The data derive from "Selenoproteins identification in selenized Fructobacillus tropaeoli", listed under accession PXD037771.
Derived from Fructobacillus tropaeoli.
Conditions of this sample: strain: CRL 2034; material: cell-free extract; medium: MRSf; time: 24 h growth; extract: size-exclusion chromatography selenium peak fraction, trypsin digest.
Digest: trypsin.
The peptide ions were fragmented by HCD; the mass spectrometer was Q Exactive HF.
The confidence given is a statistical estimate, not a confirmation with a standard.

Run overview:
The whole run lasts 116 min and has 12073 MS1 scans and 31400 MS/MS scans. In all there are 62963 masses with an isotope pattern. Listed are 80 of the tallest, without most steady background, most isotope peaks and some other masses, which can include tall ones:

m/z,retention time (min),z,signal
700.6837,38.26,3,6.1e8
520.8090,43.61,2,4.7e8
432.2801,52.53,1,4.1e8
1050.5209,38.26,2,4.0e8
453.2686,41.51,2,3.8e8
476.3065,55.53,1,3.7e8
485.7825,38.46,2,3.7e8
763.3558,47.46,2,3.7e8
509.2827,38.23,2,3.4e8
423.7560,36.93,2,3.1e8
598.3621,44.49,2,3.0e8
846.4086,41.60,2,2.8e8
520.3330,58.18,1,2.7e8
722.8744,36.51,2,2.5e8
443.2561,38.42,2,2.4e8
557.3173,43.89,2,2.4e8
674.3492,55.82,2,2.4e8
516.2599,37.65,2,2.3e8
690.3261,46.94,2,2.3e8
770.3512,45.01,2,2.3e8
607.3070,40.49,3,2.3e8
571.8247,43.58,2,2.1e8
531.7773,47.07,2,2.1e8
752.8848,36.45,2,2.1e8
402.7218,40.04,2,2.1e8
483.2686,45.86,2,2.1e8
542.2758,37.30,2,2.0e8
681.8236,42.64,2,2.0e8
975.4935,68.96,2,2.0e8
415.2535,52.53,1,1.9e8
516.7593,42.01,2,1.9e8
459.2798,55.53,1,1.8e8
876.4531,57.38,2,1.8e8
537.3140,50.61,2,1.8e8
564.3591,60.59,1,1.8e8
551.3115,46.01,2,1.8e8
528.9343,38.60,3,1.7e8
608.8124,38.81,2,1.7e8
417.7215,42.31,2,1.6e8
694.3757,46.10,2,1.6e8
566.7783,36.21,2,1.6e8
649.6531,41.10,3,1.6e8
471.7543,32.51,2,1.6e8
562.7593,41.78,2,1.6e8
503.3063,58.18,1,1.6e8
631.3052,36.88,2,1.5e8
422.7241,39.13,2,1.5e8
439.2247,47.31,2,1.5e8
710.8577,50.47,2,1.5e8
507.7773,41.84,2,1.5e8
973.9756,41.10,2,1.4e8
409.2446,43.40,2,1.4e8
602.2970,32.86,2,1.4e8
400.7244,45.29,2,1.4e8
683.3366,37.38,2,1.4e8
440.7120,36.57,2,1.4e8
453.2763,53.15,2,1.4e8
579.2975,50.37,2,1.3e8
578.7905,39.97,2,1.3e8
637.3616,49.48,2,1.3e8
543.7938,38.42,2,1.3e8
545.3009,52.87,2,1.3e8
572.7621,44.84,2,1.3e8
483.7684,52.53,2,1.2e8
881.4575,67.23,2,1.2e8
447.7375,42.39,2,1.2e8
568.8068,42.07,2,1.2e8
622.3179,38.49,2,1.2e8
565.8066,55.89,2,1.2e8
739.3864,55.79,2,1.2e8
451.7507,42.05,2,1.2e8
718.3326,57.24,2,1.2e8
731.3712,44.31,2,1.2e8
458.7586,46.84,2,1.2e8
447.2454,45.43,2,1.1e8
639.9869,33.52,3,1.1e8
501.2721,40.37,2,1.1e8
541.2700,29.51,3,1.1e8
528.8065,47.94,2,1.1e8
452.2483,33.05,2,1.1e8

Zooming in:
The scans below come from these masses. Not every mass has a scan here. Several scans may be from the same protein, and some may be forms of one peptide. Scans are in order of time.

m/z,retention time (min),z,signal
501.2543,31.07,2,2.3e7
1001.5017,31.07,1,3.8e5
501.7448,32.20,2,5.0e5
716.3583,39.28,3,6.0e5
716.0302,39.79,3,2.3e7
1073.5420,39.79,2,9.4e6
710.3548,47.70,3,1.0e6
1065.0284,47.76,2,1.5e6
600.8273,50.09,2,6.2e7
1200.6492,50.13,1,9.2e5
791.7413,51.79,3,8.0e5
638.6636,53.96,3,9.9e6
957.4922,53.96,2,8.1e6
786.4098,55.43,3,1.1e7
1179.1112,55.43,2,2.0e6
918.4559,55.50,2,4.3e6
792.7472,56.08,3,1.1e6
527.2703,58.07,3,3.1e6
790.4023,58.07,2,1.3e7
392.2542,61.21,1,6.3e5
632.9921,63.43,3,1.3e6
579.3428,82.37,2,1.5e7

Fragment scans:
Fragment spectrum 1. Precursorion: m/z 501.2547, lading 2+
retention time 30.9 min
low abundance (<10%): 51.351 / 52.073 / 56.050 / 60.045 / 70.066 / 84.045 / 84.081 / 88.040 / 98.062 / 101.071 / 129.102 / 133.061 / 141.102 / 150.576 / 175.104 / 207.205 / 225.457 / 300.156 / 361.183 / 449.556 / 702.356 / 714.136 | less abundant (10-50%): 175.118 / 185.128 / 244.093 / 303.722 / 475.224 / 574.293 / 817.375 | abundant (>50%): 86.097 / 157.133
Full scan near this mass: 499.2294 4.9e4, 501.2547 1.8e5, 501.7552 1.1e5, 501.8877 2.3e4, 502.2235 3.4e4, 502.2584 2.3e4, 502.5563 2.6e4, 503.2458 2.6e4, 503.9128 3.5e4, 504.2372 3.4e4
Proposed sequence: AIDQVNADR [near certain]
Ions assigned: 84.045 is imm(Q-NH3); 86.097 is imm(L/I); 88.040 is imm(D); 101.071 is imm(Q); 157.133 is a2; 175.118 is y1; 185.128 is b2; 244.093 is int(DQ); 300.156 is b3; 361.183 is y3; 475.224 is y4; 574.293 is y5; 702.356 is y6; 817.375 is y7

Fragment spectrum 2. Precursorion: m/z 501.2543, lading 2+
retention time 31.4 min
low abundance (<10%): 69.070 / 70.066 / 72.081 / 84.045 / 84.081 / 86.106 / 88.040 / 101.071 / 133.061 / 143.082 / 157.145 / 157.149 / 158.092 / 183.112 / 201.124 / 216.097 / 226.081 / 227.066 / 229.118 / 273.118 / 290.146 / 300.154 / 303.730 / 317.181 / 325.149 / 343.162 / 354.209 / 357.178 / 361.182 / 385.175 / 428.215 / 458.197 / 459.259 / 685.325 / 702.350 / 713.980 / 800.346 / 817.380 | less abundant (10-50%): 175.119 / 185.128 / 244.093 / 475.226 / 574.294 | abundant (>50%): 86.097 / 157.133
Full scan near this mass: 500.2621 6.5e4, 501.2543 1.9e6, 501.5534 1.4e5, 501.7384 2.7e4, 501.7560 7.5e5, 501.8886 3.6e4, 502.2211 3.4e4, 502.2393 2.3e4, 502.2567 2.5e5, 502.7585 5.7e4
Same precursor as scan 1 and at about the same time. The peaks in common include that scan's b2, b3, y1, y3, y4, y5, y6 and y7.
Proposed sequence: AIDQVNADR [near certain]
Ions assigned: 72.081 is imm(V); 84.045 is imm(Q-NH3); 86.097 is imm(L/I); 88.040 is imm(D); 101.071 is imm(Q); 157.133 is a2; 158.092 is y1-NH3; 175.119 is y1; 185.128 is b2; 201.124 is int(ID-CO); 216.097 is int(DQ-CO); 229.118 is int(ID); 244.093 is int(DQ); 273.118 is y2-NH3; 290.146 is y2; 300.154 is b3; 343.162 is int(DQV); 357.178 is int(IDQ); 361.182 is y3; 428.215 is b4; 458.197 is y4-NH3; 475.226 is y4; 574.294 is y5; 685.325 is y6-NH3; 702.350 is y6; 800.346 is y7-NH3; 817.380 is y7

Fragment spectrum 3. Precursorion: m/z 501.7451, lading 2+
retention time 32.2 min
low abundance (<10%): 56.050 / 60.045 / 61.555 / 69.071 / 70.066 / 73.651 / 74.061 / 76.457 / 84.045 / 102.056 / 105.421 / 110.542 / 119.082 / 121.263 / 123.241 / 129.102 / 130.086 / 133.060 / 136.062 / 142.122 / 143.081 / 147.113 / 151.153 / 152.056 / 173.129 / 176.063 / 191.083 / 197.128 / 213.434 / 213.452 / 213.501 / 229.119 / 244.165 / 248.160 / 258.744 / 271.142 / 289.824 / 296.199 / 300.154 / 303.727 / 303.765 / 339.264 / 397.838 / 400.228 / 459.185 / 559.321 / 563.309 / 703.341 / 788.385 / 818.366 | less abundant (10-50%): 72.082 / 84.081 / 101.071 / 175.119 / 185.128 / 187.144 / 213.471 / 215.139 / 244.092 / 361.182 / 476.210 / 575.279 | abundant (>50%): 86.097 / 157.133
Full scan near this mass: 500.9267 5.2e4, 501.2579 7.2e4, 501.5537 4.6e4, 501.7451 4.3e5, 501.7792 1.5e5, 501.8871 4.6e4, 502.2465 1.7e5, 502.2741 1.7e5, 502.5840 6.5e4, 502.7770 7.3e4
Compared with scan 1, the neutral mass is about 0.98 Da heavier. Shared peaks include that scan's b2, b3, y1 and y3. Shifted by that mass: that scan's y4 to 476.210, y5 to 575.279, y6 to 703.341, y7 to 818.366.
Proposed sequence: AIDQVN(+0.98)ADR [near certain]
Ions assigned: 72.082 is imm(V); 84.045 is imm(Q-NH3); 86.097 is imm(L/I); 101.071 is imm(Q); 157.133 is a2; 175.119 is y1; 185.128 is b2; 229.119 is int(ID); 244.092 is int(DQ); 300.154 is b3; 361.182 is y3; 459.185 is y4-NH3; 476.210 is y4; 575.279 is y5; 703.341 is y6; 818.366 is y7

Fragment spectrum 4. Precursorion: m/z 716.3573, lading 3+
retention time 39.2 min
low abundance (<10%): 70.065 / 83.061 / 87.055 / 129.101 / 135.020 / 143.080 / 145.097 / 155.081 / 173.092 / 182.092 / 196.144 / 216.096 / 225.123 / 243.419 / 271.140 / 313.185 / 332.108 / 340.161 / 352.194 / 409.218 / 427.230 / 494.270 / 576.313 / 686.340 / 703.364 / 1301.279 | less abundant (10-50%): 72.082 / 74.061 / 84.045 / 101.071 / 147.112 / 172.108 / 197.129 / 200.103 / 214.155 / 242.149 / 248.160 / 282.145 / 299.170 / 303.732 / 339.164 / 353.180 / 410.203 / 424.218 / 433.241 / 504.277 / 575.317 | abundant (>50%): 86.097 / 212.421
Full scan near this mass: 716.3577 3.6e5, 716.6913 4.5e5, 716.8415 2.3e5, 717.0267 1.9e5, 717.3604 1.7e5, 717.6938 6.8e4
Proposed sequence: QAVAAATN(+0.98)TNDITTAQAAGQTK [toss-up]; or QAVAAATNTN(+0.98)DITTAQAAGQTK [toss-up]
Ions assigned, assuming the first: 72.082 is imm(V); 74.061 is y1++; 84.045 is imm(Q-NH3); 86.097 is imm(L/I); 87.055 is imm(N); 101.071 is a1; 129.101 is y1-H2O; 143.080 is int(AA); 145.097 is int(AT-CO); 147.112 is y1; 155.081 is int(AT-H2O); 172.108 is a2; 173.092 is int(AT); 182.092 is b2-H2O; 200.103 is b2; 216.096 is int(TN); 242.149 is int(AVA); 248.160 is y2; 271.140 is int(AQA); 282.145 is b3-NH3; 299.170 is b3; 313.185 is int(AVAA); 352.194 is y7++; 353.180 is b4-NH3; 424.218 is b5-NH3; 433.241 is y4; 494.270 is b6-H2O; 504.277 is y5; 575.317 is y6; 686.340 is y7-NH3; 703.364 is y7

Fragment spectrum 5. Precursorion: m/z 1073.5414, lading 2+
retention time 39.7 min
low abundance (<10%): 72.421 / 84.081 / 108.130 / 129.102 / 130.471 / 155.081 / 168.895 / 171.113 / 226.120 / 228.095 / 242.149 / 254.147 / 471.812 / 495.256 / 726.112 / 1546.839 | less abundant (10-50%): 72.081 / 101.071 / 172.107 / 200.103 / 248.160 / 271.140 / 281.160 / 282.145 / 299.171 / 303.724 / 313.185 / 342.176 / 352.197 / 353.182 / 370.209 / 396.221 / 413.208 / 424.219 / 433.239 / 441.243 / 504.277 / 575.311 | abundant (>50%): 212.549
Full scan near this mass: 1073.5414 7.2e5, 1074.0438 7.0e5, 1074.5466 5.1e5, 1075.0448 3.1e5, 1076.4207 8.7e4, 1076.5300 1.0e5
Proposed sequence: QAVAAATNTNDITTAQAAGQTK [very likely]
Ions assigned: 72.081 is imm(V); 84.081 is imm(K-NH3); 101.071 is a1; 129.102 is y1-H2O; 171.113 is int(AV); 172.107 is a2; 200.103 is b2; 242.149 is int(AVA); 248.160 is y2; 271.140 is int(AQA); 281.160 is b3-H2O; 282.145 is b3-NH3; 299.171 is b3; 313.185 is int(AVAA); 342.176 is int(AQAA); 352.197 is b4-H2O; 353.182 is b4-NH3; 370.209 is b4; 424.219 is b5-NH3; 433.239 is y4; 441.243 is b5; 495.256 is b6-NH3; 504.277 is y5; 575.311 is y6

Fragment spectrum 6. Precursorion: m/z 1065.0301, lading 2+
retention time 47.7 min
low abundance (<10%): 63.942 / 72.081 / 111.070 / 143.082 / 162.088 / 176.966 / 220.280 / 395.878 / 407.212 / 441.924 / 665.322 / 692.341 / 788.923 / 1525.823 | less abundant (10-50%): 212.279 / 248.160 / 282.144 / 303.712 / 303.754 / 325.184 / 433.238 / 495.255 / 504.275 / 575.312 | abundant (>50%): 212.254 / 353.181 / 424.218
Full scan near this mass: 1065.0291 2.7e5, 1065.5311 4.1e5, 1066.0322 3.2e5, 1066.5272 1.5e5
Relative to scan 5, this peptide measures about 17.02 Da lighter. Shared peaks include that scan's y2, y4, y5 and y6. Moved by the same mass: scan 5's b3 to 282.144, b4 to 353.181, b5 to 424.218.
Proposed sequence: (-17.03)-QAVAAATNTNDITTAQAAGQTK [very likely]
Ions assigned: 72.081 is imm(V); 143.082 is int(AA); 248.160 is y2; 282.144 is b3; 325.184 is a4; 353.181 is b4; 424.218 is b5; 433.238 is y4; 495.255 is b6; 504.275 is y5; 575.312 is y6; 692.341 is b8-H2O

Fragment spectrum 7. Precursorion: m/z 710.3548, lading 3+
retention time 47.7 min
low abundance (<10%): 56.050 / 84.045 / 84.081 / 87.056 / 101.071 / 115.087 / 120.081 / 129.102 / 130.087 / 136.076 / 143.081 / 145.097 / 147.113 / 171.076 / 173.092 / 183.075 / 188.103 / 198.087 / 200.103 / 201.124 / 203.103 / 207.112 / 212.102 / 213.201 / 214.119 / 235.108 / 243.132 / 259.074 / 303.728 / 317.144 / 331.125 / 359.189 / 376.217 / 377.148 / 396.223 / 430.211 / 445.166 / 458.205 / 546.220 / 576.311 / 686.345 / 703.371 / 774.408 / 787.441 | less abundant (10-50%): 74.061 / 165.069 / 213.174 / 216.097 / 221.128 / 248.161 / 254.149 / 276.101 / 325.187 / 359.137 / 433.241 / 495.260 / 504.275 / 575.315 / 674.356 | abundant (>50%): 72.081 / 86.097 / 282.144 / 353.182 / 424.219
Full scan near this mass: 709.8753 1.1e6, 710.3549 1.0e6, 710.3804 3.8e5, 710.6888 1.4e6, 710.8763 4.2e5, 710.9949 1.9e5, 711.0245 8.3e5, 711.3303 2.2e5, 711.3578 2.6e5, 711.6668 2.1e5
Same neutral mass as scan 6, in a different charge state and at about the same time. The peaks in common include scan 6's b3, b4, b5, b6, y2, y4, y5 and y6.
Proposed sequence: (-17.03)-QAVAAATNTNDITTAQAAGQTK [near certain]
Ions assigned: 72.081 is imm(V); 74.061 is y1++; 84.045 is a1; 84.081 is imm(K-NH3); 86.097 is imm(L/I); 87.056 is imm(N); 101.071 is imm(Q); 115.087 is int(AA-CO); 129.102 is y1-H2O; 130.087 is y1-NH3; 143.081 is int(AA); 145.097 is int(AT-CO); 147.113 is y1; 173.092 is int(AT); 183.075 is b2; 188.103 is int(TN-CO); 198.087 is int(TN-H2O); 200.103 is int(AQ); 203.103 is int(TT); 214.119 is int(AAA); 216.097 is int(TN); 248.161 is y2; 254.149 is a3; 282.144 is b3; 317.144 is int(TNT); 325.187 is a4; 331.125 is int(TND); 353.182 is b4; 359.189 is y3-NH3; 376.217 is y3; 396.223 is a5; 424.219 is b5; 433.241 is y4; 445.166 is int(NTND); 495.260 is b6; 504.275 is y5; 575.315 is y6; 686.345 is y7-NH3; 703.371 is y7; 774.408 is y8

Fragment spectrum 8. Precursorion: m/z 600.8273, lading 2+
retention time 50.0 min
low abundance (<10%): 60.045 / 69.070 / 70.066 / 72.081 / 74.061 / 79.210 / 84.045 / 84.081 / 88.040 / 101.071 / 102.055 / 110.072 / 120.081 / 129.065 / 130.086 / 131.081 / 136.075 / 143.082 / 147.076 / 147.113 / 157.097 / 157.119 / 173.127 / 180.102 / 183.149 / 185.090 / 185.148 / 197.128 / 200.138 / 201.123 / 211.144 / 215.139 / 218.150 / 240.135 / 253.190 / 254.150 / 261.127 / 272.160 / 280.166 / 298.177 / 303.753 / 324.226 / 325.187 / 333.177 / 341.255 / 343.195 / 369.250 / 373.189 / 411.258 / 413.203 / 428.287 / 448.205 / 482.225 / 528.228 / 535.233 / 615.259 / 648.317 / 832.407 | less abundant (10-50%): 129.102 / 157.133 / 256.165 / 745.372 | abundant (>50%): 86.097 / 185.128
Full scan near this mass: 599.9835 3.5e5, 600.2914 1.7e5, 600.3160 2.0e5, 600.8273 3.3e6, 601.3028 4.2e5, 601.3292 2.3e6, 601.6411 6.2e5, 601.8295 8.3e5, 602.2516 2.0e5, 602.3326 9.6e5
Proposed sequence: IAALSPLSDDAK [near certain]
Ions assigned: 60.045 is imm(S); 70.066 is imm(P); 84.081 is imm(K-NH3); 86.097 is imm(L/I); 88.040 is imm(D); 129.102 is y1-H2O; 130.086 is y1-NH3; 143.082 is int(AA); 147.113 is y1; 157.097 is int(SP-CO); 157.133 is a2; 183.149 is int(PL-CO); 185.090 is int(SP); 185.128 is b2; 200.138 is y2-H2O; 201.123 is y2-NH3; 211.144 is int(PL); 218.150 is y2; 254.150 is int(ALS-H2O); 256.165 is b3; 272.160 is int(ALS); 280.166 is int(LSP-H2O); 298.177 is int(LSP); 333.177 is y3; 341.255 is a4; 343.195 is int(AALS); 369.250 is b4; 373.189 is y7++; 411.258 is int(LSPL); 413.203 is int(PLSD); 448.205 is y4; 528.228 is int(PLSDD); 535.233 is y5; 648.317 is y6; 745.372 is y7; 832.407 is y8

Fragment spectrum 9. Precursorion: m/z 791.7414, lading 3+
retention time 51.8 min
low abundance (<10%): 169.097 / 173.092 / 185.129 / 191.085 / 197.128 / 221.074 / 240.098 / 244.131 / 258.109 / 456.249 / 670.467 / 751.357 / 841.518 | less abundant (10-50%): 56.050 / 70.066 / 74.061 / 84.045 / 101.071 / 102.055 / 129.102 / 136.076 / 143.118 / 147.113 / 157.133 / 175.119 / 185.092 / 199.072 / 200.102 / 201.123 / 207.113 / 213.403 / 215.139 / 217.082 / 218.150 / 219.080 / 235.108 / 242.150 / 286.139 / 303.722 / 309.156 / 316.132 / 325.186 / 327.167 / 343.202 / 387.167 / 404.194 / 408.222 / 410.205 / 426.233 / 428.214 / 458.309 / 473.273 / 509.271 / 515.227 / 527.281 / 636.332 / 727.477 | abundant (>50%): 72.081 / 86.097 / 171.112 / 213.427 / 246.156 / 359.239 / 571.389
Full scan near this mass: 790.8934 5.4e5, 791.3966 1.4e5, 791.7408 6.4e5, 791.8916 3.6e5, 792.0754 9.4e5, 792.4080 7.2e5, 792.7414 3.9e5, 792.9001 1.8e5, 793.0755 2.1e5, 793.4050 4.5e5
Proposed sequence: VAATTTPAM(+15.99)AQSEEQNGVLVIAR [near certain]
Ions assigned: 70.066 is imm(P); 72.081 is imm(V); 74.061 is imm(T); 84.045 is imm(E-H2O); 86.097 is imm(L/I); 101.071 is imm(Q); 102.055 is imm(E); 143.118 is a2; 157.133 is int(IA-CO); 169.097 is int(PA); 171.112 is b2; 173.092 is int(AT); 175.119 is y1; 185.129 is int(IA); 191.085 is int(AM(+15.99)-CO); 199.072 is int(SE-H2O); 200.102 is int(AQ); 217.082 is int(SE); 219.080 is int(AM(+15.99)); 240.098 is int(EQ-H2O); 242.150 is b3; 244.131 is int(AAT); 246.156 is y2; 258.109 is int(EQ); 316.132 is int(PAM(+15.99)); 325.186 is b4-H2O; 343.202 is b4; 359.239 is y3; 387.167 is int(PAM(+15.99)A); 426.233 is b5-H2O; 458.309 is y4; 515.227 is int(PAM(+15.99)AQ); 527.281 is b6-H2O; 571.389 is y5; 670.467 is y6; 727.477 is y7; 841.518 is y8

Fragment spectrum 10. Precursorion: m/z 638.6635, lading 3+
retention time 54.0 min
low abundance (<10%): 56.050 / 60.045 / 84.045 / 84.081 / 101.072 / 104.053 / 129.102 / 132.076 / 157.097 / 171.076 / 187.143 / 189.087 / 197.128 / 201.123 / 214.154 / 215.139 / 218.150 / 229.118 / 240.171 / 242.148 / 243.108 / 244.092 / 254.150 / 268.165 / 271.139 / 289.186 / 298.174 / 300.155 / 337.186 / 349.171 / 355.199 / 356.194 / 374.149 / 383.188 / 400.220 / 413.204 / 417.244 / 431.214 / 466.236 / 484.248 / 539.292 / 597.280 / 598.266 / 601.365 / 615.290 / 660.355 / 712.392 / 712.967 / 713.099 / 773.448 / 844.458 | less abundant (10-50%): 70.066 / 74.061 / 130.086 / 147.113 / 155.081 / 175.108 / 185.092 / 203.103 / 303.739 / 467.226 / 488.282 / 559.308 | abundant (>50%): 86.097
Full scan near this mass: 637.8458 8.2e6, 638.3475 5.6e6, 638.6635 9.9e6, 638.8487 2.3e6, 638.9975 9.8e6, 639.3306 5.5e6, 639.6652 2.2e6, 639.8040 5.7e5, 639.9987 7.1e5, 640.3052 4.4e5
Proposed sequence: QINQMPGLSTDQLAQAAK [near certain]
Ions assigned: 60.045 is imm(S); 70.066 is imm(P); 74.061 is y1++; 84.045 is imm(Q-NH3); 84.081 is imm(K-NH3); 86.097 is imm(L/I); 101.072 is a1; 104.053 is imm(M); 129.102 is y1-H2O; 130.086 is y1-NH3; 147.113 is y1; 155.081 is int(PG); 171.076 is int(ST-H2O); 189.087 is int(ST); 201.123 is y2-NH3; 214.154 is a2; 218.150 is y2; 242.148 is b2; 243.108 is int(NQ); 244.092 is int(DQ); 268.165 is int(PGL); 271.139 is int(AQA); 289.186 is y3; 355.199 is int(PGLS); 356.194 is b3; 374.149 is int(NQM); 400.220 is y4-NH3; 417.244 is y4; 466.236 is b4-H2O; 467.226 is b4-NH3; 484.248 is b4; 488.282 is y5; 597.280 is b5-H2O; 598.266 is b5-NH3; 601.365 is y6; 615.290 is b5; 712.392 is y7-NH3; 844.458 is y8

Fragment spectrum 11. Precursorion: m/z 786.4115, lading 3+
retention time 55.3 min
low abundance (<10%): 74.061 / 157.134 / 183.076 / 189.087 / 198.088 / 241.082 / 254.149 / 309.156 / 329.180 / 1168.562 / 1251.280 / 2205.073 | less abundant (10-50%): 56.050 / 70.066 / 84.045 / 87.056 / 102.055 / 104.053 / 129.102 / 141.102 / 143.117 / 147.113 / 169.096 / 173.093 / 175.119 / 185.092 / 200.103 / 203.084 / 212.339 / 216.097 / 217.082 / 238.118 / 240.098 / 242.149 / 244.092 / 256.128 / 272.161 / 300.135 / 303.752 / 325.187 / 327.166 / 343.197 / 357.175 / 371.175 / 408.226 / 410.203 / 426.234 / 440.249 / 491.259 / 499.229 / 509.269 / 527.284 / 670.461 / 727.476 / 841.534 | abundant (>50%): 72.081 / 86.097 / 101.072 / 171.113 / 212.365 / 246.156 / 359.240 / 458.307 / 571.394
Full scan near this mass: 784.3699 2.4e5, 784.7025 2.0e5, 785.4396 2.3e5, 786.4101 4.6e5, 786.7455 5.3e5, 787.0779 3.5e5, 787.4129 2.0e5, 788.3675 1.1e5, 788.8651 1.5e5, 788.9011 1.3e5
Against scan 9, this peptide measures about 15.99 Da lighter. Recurring here: scan 9's y1, y2, y3, y4, y5, y6, y7 and y8.
Proposed sequence: VAATTTPAMAQSEEQNGVLVIAR [near certain]
Ions assigned: 70.066 is imm(P); 72.081 is imm(V); 74.061 is imm(T); 84.045 is imm(E-H2O); 86.097 is imm(L/I); 87.056 is imm(N); 101.072 is imm(Q); 102.055 is imm(E); 104.053 is imm(M); 141.102 is int(PA-CO); 143.117 is a2; 169.096 is int(PA); 171.113 is b2; 173.093 is int(AT); 175.119 is y1; 189.087 is int(SE-CO); 198.088 is int(QS-H2O); 200.103 is int(AQ); 203.084 is int(AM); 216.097 is int(QS); 217.082 is int(SE); 242.149 is b3; 246.156 is y2; 300.135 is int(PAM); 325.187 is b4-H2O; 343.197 is b4; 359.240 is y3; 371.175 is int(PAMA); 426.234 is b5-H2O; 458.307 is y4; 527.284 is b6-H2O; 571.394 is y5; 670.461 is y6; 727.476 is y7; 841.534 is y8

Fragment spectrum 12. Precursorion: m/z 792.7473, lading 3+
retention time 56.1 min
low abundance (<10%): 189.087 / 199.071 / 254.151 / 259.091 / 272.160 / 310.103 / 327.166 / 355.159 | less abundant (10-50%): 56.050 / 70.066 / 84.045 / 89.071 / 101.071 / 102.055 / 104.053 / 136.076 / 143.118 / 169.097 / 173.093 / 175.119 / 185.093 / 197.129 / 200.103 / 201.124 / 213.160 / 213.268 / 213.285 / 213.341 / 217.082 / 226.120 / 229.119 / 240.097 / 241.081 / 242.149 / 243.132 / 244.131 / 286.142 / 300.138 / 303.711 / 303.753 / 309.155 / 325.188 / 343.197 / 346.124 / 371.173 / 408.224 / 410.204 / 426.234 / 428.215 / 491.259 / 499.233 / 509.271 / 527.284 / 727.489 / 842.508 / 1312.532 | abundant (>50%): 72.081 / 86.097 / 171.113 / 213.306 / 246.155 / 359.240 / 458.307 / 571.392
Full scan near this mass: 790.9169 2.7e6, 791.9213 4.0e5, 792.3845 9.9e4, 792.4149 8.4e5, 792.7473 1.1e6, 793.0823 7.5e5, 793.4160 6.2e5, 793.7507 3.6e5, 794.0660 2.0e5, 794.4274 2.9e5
Proposed sequence: VAATTTPAM(+15.99)AQSEEQN(+0.98)GVLVIAR with an M+2 precursor [likely]; or VAATTTPAM(+15.99)AQSEEQNGVLVIAR with an M+3 precursor [long shot]
Ions assigned, assuming the first: 70.066 is imm(P); 72.081 is imm(V); 84.045 is imm(E-H2O); 86.097 is imm(L/I); 101.071 is imm(Q); 102.055 is imm(E); 104.053 is imm(M); 143.118 is a2; 169.097 is int(PA); 171.113 is b2; 173.093 is int(AT); 175.119 is y1; 189.087 is int(SE-CO); 199.071 is int(SE-H2O); 200.103 is int(AQ); 213.160 is int(VL); 217.082 is int(SE); 226.120 is int(AAT-H2O); 241.081 is int(EE-H2O); 242.149 is b3; 244.131 is int(AAT); 246.155 is y2; 259.091 is int(EE); 325.188 is b4-H2O; 343.197 is b4; 346.124 is int(SEE); 359.240 is y3; 426.234 is b5-H2O; 458.307 is y4; 527.284 is b6-H2O; 571.392 is y5; 842.508 is y8

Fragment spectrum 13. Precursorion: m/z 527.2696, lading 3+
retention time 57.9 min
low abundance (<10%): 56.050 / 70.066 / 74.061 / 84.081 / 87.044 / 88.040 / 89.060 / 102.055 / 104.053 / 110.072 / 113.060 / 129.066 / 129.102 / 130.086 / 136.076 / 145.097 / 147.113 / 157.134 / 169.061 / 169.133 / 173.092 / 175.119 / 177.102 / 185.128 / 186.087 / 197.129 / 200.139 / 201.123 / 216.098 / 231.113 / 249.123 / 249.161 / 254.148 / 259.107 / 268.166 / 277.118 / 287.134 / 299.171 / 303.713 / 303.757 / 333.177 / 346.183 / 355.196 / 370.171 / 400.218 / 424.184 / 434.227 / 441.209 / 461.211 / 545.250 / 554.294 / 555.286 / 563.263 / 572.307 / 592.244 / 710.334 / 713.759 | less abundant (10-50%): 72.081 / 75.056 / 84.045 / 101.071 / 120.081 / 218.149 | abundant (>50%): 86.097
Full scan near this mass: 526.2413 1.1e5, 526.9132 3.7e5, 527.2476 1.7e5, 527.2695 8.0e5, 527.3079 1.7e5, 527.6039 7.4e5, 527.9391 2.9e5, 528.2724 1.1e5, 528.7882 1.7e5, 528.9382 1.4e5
Proposed sequence: TNAITALGQFETDAK [near certain]
Ions assigned: 74.061 is y1++; 84.045 is imm(E-H2O); 84.081 is imm(K-NH3); 86.097 is imm(L/I); 88.040 is imm(D); 101.071 is imm(Q); 102.055 is imm(E); 120.081 is imm(F); 129.102 is y1-H2O; 130.086 is y1-NH3; 145.097 is int(TA-CO); 147.113 is y1; 157.134 is int(AI-CO); 173.092 is int(TA); 185.128 is int(AI); 186.087 is int(NA); 200.139 is y2-H2O; 201.123 is y2-NH3; 216.098 is b2; 218.149 is y2; 249.123 is int(FE-CO); 259.107 is int(FE-H2O); 277.118 is int(FE); 287.134 is b3; 299.171 is int(NAI); 333.177 is y3; 400.218 is b4; 434.227 is y4; 545.250 is y5-H2O; 554.294 is b6-H2O; 563.263 is y5; 572.307 is b6; 710.334 is y6

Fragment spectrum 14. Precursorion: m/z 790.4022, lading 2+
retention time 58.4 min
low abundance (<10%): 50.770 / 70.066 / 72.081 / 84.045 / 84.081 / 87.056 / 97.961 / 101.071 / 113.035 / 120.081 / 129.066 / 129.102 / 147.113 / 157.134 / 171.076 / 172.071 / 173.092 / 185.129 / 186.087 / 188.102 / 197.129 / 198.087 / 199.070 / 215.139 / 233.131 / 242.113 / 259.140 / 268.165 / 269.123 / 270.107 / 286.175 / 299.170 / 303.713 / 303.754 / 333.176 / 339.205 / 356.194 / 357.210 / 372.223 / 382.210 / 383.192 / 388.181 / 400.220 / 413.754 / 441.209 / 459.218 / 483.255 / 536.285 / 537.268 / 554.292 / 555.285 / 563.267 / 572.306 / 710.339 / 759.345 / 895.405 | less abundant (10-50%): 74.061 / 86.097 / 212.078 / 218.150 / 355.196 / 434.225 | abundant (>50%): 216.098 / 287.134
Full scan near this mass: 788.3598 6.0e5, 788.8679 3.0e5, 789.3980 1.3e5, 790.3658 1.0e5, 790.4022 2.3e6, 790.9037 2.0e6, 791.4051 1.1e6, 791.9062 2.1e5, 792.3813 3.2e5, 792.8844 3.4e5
Same neutral mass as scan 13, in a different charge state and at about the same time. Shared peaks include that scan's b4, b6, y1, y2, y3, y4, y5 and y6.
Proposed sequence: TNAITALGQFETDAK [near certain]
Ions assigned: 74.061 is a1; 84.045 is imm(E-H2O); 84.081 is imm(K-NH3); 86.097 is imm(L/I); 87.056 is imm(N); 101.071 is imm(Q); 120.081 is imm(F); 129.102 is y1-H2O; 147.113 is y1; 157.134 is int(AI-CO); 173.092 is int(TA); 185.129 is int(AI); 186.087 is int(NA); 188.102 is a2; 197.129 is int(IT-H2O); 198.087 is b2-H2O; 199.070 is b2-NH3; 215.139 is int(IT); 216.098 is b2; 218.150 is y2; 259.140 is a3; 268.165 is int(AIT-H2O); 269.123 is b3-H2O; 270.107 is b3-NH3; 286.175 is int(AIT); 287.134 is b3; 299.170 is int(NAI); 333.176 is y3; 357.210 is int(AITA); 372.223 is a4; 382.210 is b4-H2O; 383.192 is b4-NH3; 400.220 is b4; 434.225 is y4; 483.255 is b5-H2O; 554.292 is b6-H2O; 563.267 is y5; 572.306 is b6; 710.339 is y6

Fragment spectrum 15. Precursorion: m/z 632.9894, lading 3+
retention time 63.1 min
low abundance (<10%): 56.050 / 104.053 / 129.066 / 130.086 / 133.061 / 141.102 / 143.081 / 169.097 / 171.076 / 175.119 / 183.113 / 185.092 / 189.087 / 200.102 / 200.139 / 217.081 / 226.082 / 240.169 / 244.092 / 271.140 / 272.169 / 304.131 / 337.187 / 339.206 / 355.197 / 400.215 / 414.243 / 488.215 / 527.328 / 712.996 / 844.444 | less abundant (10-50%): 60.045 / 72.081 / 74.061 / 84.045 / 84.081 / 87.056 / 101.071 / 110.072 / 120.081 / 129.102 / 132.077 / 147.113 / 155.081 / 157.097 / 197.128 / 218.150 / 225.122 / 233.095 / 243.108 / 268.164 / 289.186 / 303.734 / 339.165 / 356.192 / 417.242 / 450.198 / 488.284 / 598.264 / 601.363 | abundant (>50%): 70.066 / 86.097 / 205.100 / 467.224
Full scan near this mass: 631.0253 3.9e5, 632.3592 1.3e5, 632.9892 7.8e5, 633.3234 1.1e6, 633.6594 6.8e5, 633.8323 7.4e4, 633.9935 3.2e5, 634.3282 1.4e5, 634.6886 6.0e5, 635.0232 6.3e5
Against scan 10, the neutral mass is about 17.02 Da lighter. The peaks in common include that scan's y1, y1++, y2, y3, y4, y5, y6 and y8. Shifted by that mass: scan 10's b2 to 225.122, b3 to 339.165, b4 to 467.224, b5 to 598.264.
Proposed sequence: (-17.03)-QINQMPGLSTDQLAQAAK [near certain]
Ions assigned: 60.045 is imm(S); 70.066 is imm(P); 74.061 is y1++; 84.045 is a1; 84.081 is imm(K-NH3); 86.097 is imm(L/I); 87.056 is imm(N); 101.071 is imm(Q); 104.053 is imm(M); 129.102 is y1-H2O; 130.086 is y1-NH3; 143.081 is int(AA); 147.113 is y1; 155.081 is int(PG); 171.076 is int(ST-H2O); 189.087 is int(ST); 197.128 is a2; 200.102 is int(AQ); 200.139 is y2-H2O; 217.081 is int(TD); 218.150 is y2; 225.122 is b2; 243.108 is int(NQ); 244.092 is int(DQ); 268.164 is int(PGL); 271.140 is int(AQA); 289.186 is y3; 339.165 is b3; 355.197 is int(PGLS); 356.192 is int(INQ); 400.215 is y4-NH3; 417.242 is y4; 450.198 is b4-NH3; 467.224 is b4; 488.284 is y5; 598.264 is b5; 601.363 is y6; 844.444 is y8

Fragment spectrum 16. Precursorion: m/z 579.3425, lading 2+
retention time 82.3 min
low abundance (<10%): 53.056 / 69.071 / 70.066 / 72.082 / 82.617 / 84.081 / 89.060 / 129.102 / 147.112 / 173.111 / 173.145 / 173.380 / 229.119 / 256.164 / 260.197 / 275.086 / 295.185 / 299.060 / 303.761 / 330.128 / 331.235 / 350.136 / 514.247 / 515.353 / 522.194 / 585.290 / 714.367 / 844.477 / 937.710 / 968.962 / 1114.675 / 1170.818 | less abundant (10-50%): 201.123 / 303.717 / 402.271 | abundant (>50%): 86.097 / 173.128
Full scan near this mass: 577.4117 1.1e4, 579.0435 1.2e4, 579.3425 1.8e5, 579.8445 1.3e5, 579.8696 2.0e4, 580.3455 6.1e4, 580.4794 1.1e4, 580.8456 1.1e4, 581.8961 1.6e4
Proposed sequence: SLIDDVLAALK [near certain]
Ions assigned: 72.082 is imm(V); 84.081 is imm(K-NH3); 86.097 is imm(L/I); 129.102 is y1-H2O; 147.112 is y1; 173.128 is a2; 201.123 is b2; 229.119 is int(ID); 256.164 is int(LAA); 260.197 is y2; 330.128 is int(DDV); 331.235 is y3; 402.271 is y4; 515.353 is y5; 844.477 is y8

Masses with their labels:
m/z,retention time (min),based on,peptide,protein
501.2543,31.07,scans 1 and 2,AIDQVNADR,Exopolysaccharide export protein/domain GumC/Wzc1 (GumC) (A0ABN9YNG7)
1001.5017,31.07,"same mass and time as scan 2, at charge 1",AIDQVNADR,Exopolysaccharide export protein/domain GumC/Wzc1 (GumC) (A0ABN9YNG7)
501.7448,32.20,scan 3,AIDQVN(+0.98)ADR,Exopolysaccharide export protein/domain GumC/Wzc1 (GumC) (A0ABN9YNG7)
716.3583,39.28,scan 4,QAVAAATN(+0.98)TNDITTAQAAGQTK (uncertain),Exopolysaccharide export protein/domain GumC/Wzc1 (GumC) (A0ABN9YNG7)
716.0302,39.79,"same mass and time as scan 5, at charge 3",QAVAAATNTNDITTAQAAGQTK,Exopolysaccharide export protein/domain GumC/Wzc1 (GumC) (A0ABN9YNG7)
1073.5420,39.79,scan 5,QAVAAATNTNDITTAQAAGQTK,Exopolysaccharide export protein/domain GumC/Wzc1 (GumC) (A0ABN9YNG7)
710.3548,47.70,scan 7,(-17.03)-QAVAAATNTNDITTAQAAGQTK,Exopolysaccharide export protein/domain GumC/Wzc1 (GumC) (A0ABN9YNG7)
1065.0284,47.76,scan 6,(-17.03)-QAVAAATNTNDITTAQAAGQTK,Exopolysaccharide export protein/domain GumC/Wzc1 (GumC) (A0ABN9YNG7)
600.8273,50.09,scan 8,IAALSPLSDDAK,Exopolysaccharide export protein/domain GumC/Wzc1 (GumC) (A0ABN9YNG7)
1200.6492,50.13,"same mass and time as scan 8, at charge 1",IAALSPLSDDAK,Exopolysaccharide export protein/domain GumC/Wzc1 (GumC) (A0ABN9YNG7)
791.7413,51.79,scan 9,VAATTTPAM(+15.99)AQSEEQNGVLVIAR,Exopolysaccharide export protein/domain GumC/Wzc1 (GumC) (A0ABN9YNG7)
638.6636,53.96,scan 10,QINQMPGLSTDQLAQAAK,Exopolysaccharide export protein/domain GumC/Wzc1 (GumC) (A0ABN9YNG7)
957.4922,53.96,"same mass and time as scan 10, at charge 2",QINQMPGLSTDQLAQAAK,Exopolysaccharide export protein/domain GumC/Wzc1 (GumC) (A0ABN9YNG7)
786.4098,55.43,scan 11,VAATTTPAMAQSEEQNGVLVIAR,Exopolysaccharide export protein/domain GumC/Wzc1 (GumC) (A0ABN9YNG7)
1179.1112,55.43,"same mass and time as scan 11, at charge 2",VAATTTPAMAQSEEQNGVLVIAR,Exopolysaccharide export protein/domain GumC/Wzc1 (GumC) (A0ABN9YNG7)
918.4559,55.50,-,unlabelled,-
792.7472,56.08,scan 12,VAATTTPAM(+15.99)AQSEEQN(+0.98)GVLVIAR with an M+2 precursor (uncertain),Exopolysaccharide export protein/domain GumC/Wzc1 (GumC) (A0ABN9YNG7)
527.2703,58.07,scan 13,TNAITALGQFETDAK,Exopolysaccharide export protein/domain GumC/Wzc1 (GumC) (A0ABN9YNG7)
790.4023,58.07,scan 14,TNAITALGQFETDAK,Exopolysaccharide export protein/domain GumC/Wzc1 (GumC) (A0ABN9YNG7)
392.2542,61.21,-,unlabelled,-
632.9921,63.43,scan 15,(-17.03)-QINQMPGLSTDQLAQAAK,Exopolysaccharide export protein/domain GumC/Wzc1 (GumC) (A0ABN9YNG7)
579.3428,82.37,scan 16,SLIDDVLAALK,Exopolysaccharide export protein/domain GumC/Wzc1 (GumC) (A0ABN9YNG7)

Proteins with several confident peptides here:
- Scans 1, 2, 3, 4, 5, 6, 7, 8, 9, 10, 11, 12, 13, 14, 15 and 16: 7 peptides of Exopolysaccharide export protein/domain GumC/Wzc1 (GumC) (R53137_KAKDMLNK_00104, A0ABN9YNG7). These scans cover residues 757-774, 791-801, 827-841, 844-855, 940-961, 995-1003 and 1010-1032 of its 5165 residues.